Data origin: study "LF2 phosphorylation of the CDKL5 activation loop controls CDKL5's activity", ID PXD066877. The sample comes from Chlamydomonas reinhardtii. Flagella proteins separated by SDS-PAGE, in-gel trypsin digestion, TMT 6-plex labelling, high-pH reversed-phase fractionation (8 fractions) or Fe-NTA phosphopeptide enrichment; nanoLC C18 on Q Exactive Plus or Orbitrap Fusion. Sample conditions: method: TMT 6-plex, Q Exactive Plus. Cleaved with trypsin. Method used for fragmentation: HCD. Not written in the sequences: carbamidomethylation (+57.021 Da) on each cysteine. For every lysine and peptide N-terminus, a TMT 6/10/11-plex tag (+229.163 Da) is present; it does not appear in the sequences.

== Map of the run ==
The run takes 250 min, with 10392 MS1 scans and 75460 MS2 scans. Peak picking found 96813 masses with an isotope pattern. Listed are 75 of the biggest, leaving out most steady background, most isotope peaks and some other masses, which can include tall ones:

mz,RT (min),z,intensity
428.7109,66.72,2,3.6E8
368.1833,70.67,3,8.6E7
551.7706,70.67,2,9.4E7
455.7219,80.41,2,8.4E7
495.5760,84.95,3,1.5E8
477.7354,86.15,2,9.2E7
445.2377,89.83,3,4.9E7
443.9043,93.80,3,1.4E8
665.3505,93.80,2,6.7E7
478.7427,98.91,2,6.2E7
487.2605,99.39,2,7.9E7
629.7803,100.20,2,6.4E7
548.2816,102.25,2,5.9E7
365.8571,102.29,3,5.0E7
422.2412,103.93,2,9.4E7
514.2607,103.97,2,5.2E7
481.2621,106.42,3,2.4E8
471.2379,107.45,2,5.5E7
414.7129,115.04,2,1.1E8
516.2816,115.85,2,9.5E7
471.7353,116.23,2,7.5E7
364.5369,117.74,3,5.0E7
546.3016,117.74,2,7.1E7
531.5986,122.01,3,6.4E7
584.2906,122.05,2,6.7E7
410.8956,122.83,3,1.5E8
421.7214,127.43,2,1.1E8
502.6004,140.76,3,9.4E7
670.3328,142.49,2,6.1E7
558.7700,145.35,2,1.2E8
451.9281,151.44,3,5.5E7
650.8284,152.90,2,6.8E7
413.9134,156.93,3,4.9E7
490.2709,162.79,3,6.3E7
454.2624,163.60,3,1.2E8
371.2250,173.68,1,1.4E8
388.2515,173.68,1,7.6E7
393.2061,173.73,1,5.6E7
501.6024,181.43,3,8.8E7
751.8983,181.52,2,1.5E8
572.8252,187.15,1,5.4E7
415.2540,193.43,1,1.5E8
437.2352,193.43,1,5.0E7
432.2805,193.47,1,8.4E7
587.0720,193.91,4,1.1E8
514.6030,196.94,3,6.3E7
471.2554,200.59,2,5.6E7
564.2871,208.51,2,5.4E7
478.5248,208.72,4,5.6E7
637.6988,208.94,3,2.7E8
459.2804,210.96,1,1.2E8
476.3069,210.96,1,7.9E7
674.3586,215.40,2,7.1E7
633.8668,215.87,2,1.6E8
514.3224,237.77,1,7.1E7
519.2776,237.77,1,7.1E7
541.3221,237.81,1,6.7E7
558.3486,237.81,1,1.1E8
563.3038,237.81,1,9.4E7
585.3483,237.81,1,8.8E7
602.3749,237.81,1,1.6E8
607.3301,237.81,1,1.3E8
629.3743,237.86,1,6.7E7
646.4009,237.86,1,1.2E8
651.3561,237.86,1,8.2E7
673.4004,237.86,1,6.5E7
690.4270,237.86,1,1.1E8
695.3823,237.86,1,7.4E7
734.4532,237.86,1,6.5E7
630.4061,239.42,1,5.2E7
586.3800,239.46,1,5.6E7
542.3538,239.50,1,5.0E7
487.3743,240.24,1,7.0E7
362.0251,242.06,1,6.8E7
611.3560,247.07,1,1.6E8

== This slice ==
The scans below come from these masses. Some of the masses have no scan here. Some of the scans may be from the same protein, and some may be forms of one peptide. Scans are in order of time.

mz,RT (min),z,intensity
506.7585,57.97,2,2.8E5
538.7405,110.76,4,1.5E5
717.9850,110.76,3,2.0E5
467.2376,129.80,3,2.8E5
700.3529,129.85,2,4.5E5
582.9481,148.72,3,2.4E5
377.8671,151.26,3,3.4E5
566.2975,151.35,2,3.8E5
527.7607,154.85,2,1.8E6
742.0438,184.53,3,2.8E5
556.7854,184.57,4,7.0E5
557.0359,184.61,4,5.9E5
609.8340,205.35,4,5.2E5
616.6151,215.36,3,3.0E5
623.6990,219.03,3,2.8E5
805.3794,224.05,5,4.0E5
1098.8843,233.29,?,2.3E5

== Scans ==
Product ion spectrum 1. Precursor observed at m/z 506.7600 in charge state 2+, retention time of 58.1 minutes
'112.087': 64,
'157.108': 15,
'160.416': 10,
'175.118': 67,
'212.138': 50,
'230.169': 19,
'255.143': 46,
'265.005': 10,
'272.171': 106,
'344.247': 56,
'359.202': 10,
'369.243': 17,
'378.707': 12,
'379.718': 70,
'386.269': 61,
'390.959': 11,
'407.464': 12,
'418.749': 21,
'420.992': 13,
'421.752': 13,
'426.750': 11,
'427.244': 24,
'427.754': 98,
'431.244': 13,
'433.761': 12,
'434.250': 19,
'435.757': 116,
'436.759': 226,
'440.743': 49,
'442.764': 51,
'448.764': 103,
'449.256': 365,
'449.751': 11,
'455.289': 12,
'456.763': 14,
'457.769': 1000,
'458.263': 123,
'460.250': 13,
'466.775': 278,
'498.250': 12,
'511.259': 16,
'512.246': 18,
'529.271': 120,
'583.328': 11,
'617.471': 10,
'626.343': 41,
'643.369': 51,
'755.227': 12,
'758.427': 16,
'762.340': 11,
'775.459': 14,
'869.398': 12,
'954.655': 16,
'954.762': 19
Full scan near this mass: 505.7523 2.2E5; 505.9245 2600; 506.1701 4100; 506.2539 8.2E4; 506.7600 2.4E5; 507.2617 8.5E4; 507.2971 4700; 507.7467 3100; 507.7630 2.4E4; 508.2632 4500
Peak annotations: none made
Matches: none found

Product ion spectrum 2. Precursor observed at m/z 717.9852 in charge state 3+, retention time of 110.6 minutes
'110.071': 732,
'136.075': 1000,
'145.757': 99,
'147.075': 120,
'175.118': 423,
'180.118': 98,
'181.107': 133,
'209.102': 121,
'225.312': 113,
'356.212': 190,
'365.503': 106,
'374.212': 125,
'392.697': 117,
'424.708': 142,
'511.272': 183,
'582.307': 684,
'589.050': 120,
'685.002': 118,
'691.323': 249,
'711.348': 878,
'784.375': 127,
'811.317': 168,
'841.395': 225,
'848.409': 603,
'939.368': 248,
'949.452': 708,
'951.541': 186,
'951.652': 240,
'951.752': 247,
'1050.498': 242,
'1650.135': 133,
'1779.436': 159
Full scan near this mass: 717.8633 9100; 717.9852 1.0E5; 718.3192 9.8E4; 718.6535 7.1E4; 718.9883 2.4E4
Peak annotations:
175.118 → y1
374.212 → y3
511.272 → y4
582.307 → y5
711.348 → y6
848.409 → y7
424.708 → y7++
949.452 → y8
1050.498 → y9
811.317 → b7
939.368 → b9
356.212 → b2-H3PO4
784.375 → b8-H3PO4
841.395 → b9-H3PO4
181.107 → int. AH-CO
209.102 → int. AH
110.071 → imm H
136.075 → imm Y
Matches:
- GS(+79.97)GEGGGAGYTTHEAHAQR 99%

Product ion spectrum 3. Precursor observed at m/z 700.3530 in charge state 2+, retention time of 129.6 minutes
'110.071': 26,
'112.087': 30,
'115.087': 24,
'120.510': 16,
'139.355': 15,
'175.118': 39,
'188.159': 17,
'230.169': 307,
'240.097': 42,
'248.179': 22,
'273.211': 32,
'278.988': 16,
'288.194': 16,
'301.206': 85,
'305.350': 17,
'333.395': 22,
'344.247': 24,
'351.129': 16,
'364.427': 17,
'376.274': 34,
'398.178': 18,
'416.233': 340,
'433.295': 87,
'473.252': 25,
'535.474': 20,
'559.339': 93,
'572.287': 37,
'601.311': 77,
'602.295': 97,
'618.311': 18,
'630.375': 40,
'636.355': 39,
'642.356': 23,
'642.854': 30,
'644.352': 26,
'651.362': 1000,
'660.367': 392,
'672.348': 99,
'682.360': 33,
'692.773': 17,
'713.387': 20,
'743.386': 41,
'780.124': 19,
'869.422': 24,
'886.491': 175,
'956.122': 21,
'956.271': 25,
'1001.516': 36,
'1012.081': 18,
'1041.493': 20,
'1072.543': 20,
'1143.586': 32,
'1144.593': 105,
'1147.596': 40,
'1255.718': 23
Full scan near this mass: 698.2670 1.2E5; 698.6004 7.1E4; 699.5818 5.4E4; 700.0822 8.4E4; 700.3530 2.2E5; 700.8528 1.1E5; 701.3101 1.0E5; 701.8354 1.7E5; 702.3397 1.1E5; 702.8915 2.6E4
Peak annotations:
376.274 → y1
433.295 → y2
301.206 → b1
416.233 → b2
473.252 → b3
601.311 → b4
672.348 → b5
743.386 → b6
559.339 → y4-H3PO4
630.375 → y5-H3PO4
886.491 → y8-H3PO4
1001.516 → y9-H3PO4
869.422 → b8-H3PO4
273.211 → a1
644.352 → a5
651.362 → precursor-H3PO4++
230.169 → cleaved tag
Matches:
- ADGQAAGS(+79.97)GK 99%

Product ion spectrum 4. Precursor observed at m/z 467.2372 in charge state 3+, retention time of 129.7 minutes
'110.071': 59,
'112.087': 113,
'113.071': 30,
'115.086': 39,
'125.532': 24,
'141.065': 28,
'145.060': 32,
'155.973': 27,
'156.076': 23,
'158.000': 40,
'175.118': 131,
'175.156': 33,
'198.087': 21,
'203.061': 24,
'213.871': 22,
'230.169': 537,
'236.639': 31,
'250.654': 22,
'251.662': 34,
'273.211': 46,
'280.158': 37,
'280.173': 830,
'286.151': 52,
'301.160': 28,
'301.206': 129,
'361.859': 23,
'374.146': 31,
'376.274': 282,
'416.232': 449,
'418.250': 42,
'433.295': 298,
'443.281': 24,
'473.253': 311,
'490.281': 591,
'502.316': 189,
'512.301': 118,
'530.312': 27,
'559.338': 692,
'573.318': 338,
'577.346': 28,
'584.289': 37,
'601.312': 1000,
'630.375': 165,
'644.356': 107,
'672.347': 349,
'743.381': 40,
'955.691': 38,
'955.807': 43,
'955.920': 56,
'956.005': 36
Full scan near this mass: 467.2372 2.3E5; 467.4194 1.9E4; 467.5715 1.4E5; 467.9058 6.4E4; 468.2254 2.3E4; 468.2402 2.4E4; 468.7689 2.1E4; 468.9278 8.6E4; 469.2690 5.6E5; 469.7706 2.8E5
The same neutral mass as scan 3, in a different charge state and at about the same time. Shared peaks include that scan's b1, b2, b3, b4, b5, b6, y1 and y2.
Peak annotations:
376.274 → y1
433.295 → y2
301.206 → b1
416.232 → b2
473.253 → b3
601.312 → b4
672.347 → b5
743.381 → b6
502.316 → y3-H3PO4
251.662 → y3-H3PO4++
559.338 → y4-H3PO4
280.173 → y4-H3PO4++
630.375 → y5-H3PO4
584.289 → b4-NH3
273.211 → a1
573.318 → a4
644.356 → a5
230.169 → cleaved tag
Matches:
- ADGQAAGS(+79.97)GK 99%

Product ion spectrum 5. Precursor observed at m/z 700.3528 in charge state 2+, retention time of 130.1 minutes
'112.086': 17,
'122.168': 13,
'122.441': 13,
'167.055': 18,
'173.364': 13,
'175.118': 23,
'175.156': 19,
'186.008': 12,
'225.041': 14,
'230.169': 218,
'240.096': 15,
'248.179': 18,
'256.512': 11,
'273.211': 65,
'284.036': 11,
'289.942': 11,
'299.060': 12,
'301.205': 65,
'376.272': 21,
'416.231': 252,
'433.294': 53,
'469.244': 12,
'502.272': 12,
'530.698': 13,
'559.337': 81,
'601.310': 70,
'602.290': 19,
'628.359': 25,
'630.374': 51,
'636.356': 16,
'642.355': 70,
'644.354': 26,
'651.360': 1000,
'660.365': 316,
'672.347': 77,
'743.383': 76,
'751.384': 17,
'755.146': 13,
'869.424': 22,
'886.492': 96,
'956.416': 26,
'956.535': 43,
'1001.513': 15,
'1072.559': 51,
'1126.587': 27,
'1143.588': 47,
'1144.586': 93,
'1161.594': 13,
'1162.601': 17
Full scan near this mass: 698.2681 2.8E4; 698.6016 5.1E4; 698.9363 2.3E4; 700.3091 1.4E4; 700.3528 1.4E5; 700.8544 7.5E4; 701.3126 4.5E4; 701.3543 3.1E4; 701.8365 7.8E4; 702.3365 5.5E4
The same precursor as scan 3. Recurring here: that scan's b1, b2, b4, b5, b6, y1 and y2.
Peak annotations:
376.272 → y1
433.294 → y2
301.205 → b1
416.231 → b2
601.310 → b4
672.347 → b5
743.383 → b6
559.337 → y4-H3PO4
630.374 → y5-H3PO4
886.492 → y8-H3PO4
1001.513 → y9-H3PO4
869.424 → b8-H3PO4
273.211 → a1
644.354 → a5
651.360 → precursor-H3PO4++
230.169 → cleaved tag
Matches:
- ADGQAAGS(+79.97)GK 99%

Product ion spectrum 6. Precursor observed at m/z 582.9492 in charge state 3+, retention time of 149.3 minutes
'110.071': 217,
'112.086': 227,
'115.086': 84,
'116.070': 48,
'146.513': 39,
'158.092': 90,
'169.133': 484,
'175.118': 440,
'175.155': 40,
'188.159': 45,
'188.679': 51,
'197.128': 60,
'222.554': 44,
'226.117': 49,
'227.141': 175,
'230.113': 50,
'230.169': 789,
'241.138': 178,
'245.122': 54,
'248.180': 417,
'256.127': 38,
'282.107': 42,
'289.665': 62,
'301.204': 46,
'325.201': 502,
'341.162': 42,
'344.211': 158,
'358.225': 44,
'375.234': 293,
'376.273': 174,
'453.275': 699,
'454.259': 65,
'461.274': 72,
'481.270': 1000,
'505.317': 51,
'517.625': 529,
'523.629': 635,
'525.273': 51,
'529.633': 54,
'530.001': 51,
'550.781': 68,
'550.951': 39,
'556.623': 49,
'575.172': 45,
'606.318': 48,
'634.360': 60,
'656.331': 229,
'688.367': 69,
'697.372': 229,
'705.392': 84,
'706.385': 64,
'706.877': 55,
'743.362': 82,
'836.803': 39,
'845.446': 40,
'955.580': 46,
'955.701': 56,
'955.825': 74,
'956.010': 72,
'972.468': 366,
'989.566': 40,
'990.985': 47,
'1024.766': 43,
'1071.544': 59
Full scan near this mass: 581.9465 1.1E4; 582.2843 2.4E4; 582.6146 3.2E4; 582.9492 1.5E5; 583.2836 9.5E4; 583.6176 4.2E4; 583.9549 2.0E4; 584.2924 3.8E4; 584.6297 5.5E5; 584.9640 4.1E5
Peak annotations:
175.118 → y1
375.234 → y3
344.211 → b2
481.270 → b3
241.138 → b3++
289.665 → b4++
158.092 → y1-NH3
245.122 → y2-NH3
656.331 → y6-H3PO4
972.468 → y9-H3PO4
1071.544 → y10-H3PO4
453.275 → a3
110.071 → imm H
112.086 → imm R-NH3
230.169 → cleaved tag
Matches:
- GGHPVTQSPS(+79.97)DLSR 55%
- GGHPVTQS(+79.97)PSDLSR 40%
Too few site-determining ions to place the modification firmly.

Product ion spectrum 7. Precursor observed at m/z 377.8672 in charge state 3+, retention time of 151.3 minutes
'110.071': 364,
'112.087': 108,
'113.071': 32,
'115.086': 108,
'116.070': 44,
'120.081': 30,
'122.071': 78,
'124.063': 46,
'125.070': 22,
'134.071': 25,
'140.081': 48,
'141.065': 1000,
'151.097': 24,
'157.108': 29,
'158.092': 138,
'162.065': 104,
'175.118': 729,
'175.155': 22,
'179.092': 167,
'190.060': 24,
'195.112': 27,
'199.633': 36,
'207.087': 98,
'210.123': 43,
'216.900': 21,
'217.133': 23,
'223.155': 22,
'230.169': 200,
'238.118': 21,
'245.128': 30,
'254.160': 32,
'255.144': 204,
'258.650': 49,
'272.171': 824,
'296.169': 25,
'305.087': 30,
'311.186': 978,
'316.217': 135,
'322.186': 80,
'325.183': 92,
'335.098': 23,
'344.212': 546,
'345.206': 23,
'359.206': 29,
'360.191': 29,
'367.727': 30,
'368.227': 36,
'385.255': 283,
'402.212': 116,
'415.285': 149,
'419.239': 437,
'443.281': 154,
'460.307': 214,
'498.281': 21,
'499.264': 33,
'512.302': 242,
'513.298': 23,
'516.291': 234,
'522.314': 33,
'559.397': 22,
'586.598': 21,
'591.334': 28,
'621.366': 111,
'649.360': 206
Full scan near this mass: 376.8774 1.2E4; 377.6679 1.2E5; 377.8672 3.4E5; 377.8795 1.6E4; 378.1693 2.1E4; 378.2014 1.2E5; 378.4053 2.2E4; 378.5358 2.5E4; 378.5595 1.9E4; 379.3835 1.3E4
Peak annotations:
175.118 → y1
272.171 → y2
385.255 → y3
522.314 → y4
344.212 → b1
443.281 → b2
157.108 → y1-H2O
158.092 → y1-NH3
254.160 → y2-H2O
255.144 → y2-NH3
368.227 → y3-NH3
591.334 → y5-H3PO4
296.169 → y5-H3PO4++
512.302 → b3-H3PO4
649.360 → b4-H3PO4
325.183 → b4-H3PO4++
316.217 → a1
415.285 → a2
345.206 → precursor-H3PO4+++
110.071 → imm H
112.087 → imm R-NH3
230.169 → cleaved tag
Matches:
- NVS(+79.97)HIPR 99%

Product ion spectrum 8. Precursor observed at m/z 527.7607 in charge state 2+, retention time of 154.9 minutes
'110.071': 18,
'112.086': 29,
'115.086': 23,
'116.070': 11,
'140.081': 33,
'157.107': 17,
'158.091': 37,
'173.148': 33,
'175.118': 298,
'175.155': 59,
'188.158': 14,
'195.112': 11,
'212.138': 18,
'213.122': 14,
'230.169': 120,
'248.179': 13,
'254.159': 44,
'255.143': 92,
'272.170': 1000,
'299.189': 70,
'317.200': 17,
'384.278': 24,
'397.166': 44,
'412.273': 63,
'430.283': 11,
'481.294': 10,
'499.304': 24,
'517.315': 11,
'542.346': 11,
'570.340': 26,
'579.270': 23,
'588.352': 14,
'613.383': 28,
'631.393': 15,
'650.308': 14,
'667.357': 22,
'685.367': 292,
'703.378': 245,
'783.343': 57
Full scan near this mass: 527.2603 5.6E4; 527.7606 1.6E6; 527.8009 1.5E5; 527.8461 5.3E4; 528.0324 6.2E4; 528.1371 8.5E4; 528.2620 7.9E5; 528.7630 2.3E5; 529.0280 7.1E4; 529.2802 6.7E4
Peak annotations:
175.118 → y1
272.170 → y2
397.166 → b1
783.343 → b5
157.107 → y1-H2O
158.091 → y1-NH3
254.159 → y2-H2O
255.143 → y2-NH3
412.273 → b2-H3PO4
499.304 → b3-H3PO4
579.270 → b3-H2O
570.340 → b4-H3PO4
650.308 → b4-H2O
685.367 → b5-H3PO4
112.086 → imm R-NH3
230.169 → cleaved tag
Matches:
- S(+79.97)ISADPR 60%
- SIS(+79.97)ADPR 35%
Too few site-determining ions to place the modification firmly.

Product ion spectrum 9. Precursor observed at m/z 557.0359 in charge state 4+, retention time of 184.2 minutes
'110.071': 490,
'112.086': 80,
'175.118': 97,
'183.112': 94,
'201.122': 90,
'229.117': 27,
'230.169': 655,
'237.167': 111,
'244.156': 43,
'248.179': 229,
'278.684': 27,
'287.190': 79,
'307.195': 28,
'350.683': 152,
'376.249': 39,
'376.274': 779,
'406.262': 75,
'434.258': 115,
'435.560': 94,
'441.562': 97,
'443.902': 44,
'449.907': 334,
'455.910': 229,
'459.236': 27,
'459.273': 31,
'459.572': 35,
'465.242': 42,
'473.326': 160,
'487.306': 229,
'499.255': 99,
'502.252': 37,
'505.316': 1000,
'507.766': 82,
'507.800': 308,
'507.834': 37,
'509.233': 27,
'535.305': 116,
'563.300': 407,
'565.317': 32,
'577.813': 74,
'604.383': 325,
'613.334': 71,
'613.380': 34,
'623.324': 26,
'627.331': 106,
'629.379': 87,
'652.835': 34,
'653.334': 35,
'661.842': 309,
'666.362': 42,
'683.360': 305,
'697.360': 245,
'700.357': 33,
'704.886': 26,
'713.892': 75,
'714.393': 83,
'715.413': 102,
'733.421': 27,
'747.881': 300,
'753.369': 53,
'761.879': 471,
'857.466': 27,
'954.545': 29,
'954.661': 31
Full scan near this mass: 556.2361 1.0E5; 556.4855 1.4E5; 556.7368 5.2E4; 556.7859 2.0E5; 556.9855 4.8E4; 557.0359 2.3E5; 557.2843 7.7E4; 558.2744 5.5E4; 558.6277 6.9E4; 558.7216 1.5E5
Peak annotations:
376.274 → y1
505.316 → y2
604.383 → y3
733.421 → y4
287.190 → b1
434.258 → b2
563.300 → b3
700.357 → b4
350.683 → b4++
507.766 → b7++
627.331 → b10++
487.306 → y2-H2O
244.156 → y2-H2O++
715.413 → y4-H2O
713.892 → y12-H3PO4++
499.255 → b7-NH3++
661.842 → b11-H3PO4++
697.360 → b12-H3PO4++
761.879 → b13-H3PO4++
406.262 → a2
535.305 → a3
201.122 → int. EV-CO
229.117 → int. EV
110.071 → imm H
112.086 → imm R-NH3
230.169 → cleaved tag
714.393 → y12-H3PO4++ M+1
Matches:
- GFEHTGRPAAS(+79.97)AEVEK selected as M+1 98%

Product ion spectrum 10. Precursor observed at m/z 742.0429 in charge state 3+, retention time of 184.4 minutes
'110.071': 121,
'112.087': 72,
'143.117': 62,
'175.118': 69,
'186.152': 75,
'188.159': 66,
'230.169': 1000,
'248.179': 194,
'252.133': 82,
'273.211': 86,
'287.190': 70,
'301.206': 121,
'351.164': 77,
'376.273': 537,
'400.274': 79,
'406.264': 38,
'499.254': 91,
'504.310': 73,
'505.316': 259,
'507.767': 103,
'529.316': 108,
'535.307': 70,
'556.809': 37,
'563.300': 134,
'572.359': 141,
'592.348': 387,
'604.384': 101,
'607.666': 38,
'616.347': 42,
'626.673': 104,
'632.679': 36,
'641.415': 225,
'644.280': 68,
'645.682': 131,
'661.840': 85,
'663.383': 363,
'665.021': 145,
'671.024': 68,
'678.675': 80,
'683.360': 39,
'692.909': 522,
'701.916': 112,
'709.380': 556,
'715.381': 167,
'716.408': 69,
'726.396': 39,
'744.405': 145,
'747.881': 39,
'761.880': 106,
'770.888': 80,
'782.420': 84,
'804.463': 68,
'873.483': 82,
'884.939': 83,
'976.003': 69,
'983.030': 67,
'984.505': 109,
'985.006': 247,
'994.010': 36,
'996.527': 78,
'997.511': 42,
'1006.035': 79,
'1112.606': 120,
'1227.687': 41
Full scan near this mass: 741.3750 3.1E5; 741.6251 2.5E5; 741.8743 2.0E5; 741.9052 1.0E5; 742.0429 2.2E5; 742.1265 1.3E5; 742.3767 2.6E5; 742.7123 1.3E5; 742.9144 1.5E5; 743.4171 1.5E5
Peak annotations:
376.273 → y1
505.316 → y2
604.384 → y3
804.463 → y5
287.190 → b1
563.300 → b3
507.767 → b7++
873.483 → y6-H3PO4
1112.606 → y9-H3PO4
556.809 → y9-H3PO4++
782.420 → y13-H3PO4++
499.254 → b7-NH3++
661.840 → b11-H3PO4++
761.880 → b13-H3PO4++
406.264 → a2
535.307 → a3
709.380 → precursor-H3PO4+++
110.071 → imm H
112.087 → imm R-NH3
230.169 → cleaved tag
Matches:
- GFEHTGRPAAS(+79.97)AEVEK 99%

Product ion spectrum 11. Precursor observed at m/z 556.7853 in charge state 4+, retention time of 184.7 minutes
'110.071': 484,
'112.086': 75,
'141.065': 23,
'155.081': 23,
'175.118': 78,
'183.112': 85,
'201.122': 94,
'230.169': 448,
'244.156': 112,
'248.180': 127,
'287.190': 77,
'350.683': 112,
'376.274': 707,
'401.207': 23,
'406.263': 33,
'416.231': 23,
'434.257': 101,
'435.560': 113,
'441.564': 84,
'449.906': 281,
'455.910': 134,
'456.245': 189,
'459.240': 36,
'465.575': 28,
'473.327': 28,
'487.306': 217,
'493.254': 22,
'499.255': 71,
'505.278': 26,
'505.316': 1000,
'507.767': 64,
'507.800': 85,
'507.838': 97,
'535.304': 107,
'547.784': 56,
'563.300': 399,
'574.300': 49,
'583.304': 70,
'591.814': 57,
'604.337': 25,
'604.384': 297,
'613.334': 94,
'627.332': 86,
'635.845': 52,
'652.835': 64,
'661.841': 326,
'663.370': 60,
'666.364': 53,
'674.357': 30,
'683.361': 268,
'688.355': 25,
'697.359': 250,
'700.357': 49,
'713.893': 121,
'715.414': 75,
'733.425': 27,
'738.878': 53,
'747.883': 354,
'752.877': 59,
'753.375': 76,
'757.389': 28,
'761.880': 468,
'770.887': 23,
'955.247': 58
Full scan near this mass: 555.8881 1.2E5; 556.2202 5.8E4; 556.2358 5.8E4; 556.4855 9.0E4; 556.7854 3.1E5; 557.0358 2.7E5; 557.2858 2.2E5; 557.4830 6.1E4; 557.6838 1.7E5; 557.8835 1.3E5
The same neutral mass as scan 10, in a different charge state and at about the same time. Shared peaks include that scan's b1, b3, b7++, y1, y2 and y3.
Peak annotations:
376.274 → y1
505.316 → y2
604.384 → y3
733.425 → y4
287.190 → b1
434.257 → b2
563.300 → b3
700.357 → b4
350.683 → b4++
401.207 → b5++
507.767 → b7++
591.814 → b9++
627.332 → b10++
487.306 → y2-H2O
244.156 → y2-H2O++
715.414 → y4-H2O
663.370 → y11-H3PO4++
713.893 → y12-H3PO4++
499.255 → b7-NH3++
547.784 → b8-NH3++
583.304 → b9-NH3++
661.841 → b11-H3PO4++
697.359 → b12-H3PO4++
761.880 → b13-H3PO4++
406.263 → a2
535.304 → a3
110.071 → imm H
112.086 → imm R-NH3
230.169 → cleaved tag
Matches:
- GFEHTGRPAAS(+79.97)AEVEK 99%

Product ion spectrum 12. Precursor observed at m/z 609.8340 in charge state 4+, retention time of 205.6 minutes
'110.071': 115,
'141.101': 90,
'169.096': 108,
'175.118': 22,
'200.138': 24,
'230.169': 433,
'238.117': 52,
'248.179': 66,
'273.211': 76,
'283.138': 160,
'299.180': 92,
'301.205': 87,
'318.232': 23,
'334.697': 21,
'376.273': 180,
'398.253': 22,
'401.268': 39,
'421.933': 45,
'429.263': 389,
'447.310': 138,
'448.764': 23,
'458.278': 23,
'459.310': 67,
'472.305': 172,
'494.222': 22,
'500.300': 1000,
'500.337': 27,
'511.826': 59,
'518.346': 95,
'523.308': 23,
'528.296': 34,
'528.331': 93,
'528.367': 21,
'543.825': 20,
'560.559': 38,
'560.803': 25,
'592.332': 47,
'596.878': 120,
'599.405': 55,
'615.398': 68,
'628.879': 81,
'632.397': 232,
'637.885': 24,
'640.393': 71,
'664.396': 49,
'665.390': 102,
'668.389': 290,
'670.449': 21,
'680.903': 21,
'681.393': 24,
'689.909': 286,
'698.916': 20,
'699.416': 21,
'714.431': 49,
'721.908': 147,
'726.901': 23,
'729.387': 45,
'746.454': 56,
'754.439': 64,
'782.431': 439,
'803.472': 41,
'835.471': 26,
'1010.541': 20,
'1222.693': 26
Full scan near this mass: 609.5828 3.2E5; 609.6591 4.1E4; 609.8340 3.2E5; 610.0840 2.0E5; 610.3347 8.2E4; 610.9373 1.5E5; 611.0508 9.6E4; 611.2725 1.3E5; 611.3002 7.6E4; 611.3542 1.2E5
Peak annotations:
376.273 → y1
523.308 → y2
301.205 → b1
429.263 → b2
500.300 → b3
668.389 → b5
782.431 → b6
1010.541 → b8
459.310 → y2-CH4SO
592.332 → y3-H3PO4
729.387 → y4-H3PO4
543.825 → y5-H3PO4++
628.879 → y7-H3PO4++
664.396 → y8-H3PO4++
721.908 → y9-H3PO4++
835.471 → y11-H3PO4++
273.211 → a1
401.268 → a2
472.305 → a3
640.393 → a5
754.439 → a6
141.101 → int. AP-CO
169.096 → int. AP
283.138 → int. PAN
528.367 → int. GLK
599.405 → int. AGLK
110.071 → imm H
230.169 → cleaved tag
Matches:
- AQAPANIDAGLKHS(+79.97)M(+15.99)K selected as M+1 99%

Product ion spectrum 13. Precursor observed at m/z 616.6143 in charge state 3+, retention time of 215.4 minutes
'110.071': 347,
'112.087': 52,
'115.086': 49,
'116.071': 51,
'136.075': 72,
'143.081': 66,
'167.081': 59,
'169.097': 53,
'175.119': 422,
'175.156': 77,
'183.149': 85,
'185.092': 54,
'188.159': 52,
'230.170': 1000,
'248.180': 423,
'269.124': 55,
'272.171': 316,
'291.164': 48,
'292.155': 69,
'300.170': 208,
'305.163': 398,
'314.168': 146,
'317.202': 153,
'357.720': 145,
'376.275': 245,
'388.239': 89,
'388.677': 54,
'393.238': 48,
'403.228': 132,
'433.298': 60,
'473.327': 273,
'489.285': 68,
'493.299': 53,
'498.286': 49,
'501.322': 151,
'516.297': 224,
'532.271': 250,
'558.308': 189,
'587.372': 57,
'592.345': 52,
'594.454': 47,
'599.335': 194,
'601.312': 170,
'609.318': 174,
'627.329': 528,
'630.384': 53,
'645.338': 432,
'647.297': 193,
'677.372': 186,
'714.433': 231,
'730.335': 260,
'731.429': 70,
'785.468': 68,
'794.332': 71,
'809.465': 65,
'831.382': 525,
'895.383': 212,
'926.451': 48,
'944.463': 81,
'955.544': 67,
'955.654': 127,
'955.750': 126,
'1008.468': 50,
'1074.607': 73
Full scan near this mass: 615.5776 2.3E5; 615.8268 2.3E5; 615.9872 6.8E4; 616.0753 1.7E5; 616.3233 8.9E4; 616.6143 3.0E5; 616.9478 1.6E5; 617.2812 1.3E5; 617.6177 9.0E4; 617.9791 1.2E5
Peak annotations:
175.119 → y1
403.228 → y3
532.271 → y4
647.297 → y5
794.332 → y6
895.383 → y7
1008.468 → y8
317.202 → b1
388.239 → b2
489.285 → b3
730.335 → y6-CH4SO
831.382 → y7-CH4SO
944.463 → y8-CH4SO
558.308 → b4-H2O
645.338 → b5-H3PO4
112.087 → imm R-NH3
230.170 → cleaved tag
Matches:
- SATSS(+79.97)PLTM(+15.99)DEVER 65%
- SATS(+79.97)SPLTM(+15.99)DEVER 30%
Too few site-determining ions to place the modification firmly.

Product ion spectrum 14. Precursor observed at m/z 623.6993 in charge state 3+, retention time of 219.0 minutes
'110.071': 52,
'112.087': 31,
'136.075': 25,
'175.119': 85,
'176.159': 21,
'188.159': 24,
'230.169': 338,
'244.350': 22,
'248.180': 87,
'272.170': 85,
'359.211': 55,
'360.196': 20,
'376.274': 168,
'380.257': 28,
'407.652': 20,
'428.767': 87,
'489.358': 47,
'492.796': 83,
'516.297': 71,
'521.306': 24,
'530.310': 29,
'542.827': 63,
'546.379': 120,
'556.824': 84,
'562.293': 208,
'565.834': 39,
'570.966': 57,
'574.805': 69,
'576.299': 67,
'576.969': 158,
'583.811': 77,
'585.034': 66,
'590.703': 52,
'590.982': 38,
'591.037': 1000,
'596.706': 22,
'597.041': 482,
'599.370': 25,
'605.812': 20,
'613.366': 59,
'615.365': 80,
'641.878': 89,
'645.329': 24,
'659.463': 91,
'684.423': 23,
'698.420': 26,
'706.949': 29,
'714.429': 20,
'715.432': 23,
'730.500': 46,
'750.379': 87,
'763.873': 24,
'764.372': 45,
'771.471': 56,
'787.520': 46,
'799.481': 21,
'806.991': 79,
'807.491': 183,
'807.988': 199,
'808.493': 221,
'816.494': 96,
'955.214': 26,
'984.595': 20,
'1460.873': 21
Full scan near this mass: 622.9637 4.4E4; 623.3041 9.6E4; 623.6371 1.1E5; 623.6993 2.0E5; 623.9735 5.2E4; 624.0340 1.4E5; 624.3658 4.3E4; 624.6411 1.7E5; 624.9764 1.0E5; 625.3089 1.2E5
Peak annotations:
376.274 → y1
489.358 → y2
546.379 → y3
659.463 → y4
730.500 → y5
359.211 → b1
605.812 → b7++
706.949 → y10-H3PO4++
428.767 → b4-H3PO4++
492.796 → b5-H3PO4++
521.306 → b6-H3PO4++
556.824 → b7-H3PO4++
613.366 → b8-H3PO4++
641.878 → b9-H3PO4++
698.420 → b10-H3PO4++
591.037 → precursor-H3PO4+++
230.169 → cleaved tag
Matches:
- EAKS(+79.97)QGALGIK 99%

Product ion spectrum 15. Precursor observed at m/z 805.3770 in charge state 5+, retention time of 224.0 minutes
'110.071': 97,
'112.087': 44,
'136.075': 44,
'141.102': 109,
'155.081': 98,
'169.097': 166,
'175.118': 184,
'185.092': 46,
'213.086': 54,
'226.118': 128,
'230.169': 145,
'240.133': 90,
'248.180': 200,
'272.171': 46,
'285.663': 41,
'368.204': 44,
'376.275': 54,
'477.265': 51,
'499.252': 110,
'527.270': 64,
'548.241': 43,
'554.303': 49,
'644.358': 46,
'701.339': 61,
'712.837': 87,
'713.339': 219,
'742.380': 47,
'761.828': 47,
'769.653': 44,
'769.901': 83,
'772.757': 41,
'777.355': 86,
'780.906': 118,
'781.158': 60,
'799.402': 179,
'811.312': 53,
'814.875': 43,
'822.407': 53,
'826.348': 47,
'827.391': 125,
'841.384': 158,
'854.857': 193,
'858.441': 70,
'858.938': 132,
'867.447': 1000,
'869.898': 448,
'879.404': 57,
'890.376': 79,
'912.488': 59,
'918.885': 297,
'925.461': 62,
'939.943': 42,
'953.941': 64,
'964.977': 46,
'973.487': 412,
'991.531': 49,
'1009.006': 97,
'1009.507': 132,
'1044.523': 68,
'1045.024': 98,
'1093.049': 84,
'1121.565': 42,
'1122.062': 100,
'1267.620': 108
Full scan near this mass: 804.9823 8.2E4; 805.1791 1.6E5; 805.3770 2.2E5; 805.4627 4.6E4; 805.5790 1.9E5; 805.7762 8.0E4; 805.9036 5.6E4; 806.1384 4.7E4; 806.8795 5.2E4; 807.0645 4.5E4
Peak annotations: none made
Matches: none found

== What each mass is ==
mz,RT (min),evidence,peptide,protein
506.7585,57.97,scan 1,unknown,-
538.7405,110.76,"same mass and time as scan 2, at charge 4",GS(+79.97)GEGGGAGYTTHEAHAQR,CAV2
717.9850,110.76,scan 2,GS(+79.97)GEGGGAGYTTHEAHAQR,CAV2
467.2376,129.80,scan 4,ADGQAAGS(+79.97)GK,CAV2
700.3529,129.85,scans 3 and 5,ADGQAAGS(+79.97)GK,CAV2
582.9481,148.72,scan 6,GGHPVTQSPS(+79.97)DLSR (site uncertain),CAV2
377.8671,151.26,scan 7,NVS(+79.97)HIPR,Flagellar associated protein (A0A2K3DZI2)
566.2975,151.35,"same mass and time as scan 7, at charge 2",NVS(+79.97)HIPR,Flagellar associated protein (A0A2K3DZI2)
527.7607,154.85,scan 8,S(+79.97)ISADPR (site uncertain),Flagellar associated protein (A0A2K3DZI2)
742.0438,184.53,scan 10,GFEHTGRPAAS(+79.97)AEVEK,Flagellar associated protein (A0A2K3DZI2)
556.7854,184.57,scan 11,GFEHTGRPAAS(+79.97)AEVEK,Flagellar associated protein (A0A2K3DZI2)
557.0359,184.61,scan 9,GFEHTGRPAAS(+79.97)AEVEK selected as M+1,Flagellar associated protein (A0A2K3DZI2)
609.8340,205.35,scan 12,AQAPANIDAGLKHS(+79.97)M(+15.99)K selected as M+1,Flagellar associated protein (A0A2K3DZI2)
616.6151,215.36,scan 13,SATSS(+79.97)PLTM(+15.99)DEVER (site uncertain),CAV2
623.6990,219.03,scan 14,EAKS(+79.97)QGALGIK,Flagellar associated protein (A0A2K3DZI2)
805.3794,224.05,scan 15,unknown,-
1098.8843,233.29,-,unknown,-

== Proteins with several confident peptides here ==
- Scans 2, 3, 4, 5, 6 and 13: 4 peptides of Voltage dependent calcium channel like 1 (CAV2, B9A0U9). These scans cover residues 469-482, 831-840, 928-946 and 1047-1060 of its 2062 residues.
- Scans 7, 8, 9, 10, 11, 12 and 14: 5 peptides of Flagellar associated protein (CHLRE_03g199500v5, A0A2K3DZI2). These scans cover residues 42-57, 151-157, 315-321, 374-389 and 452-462 of its 483 residues.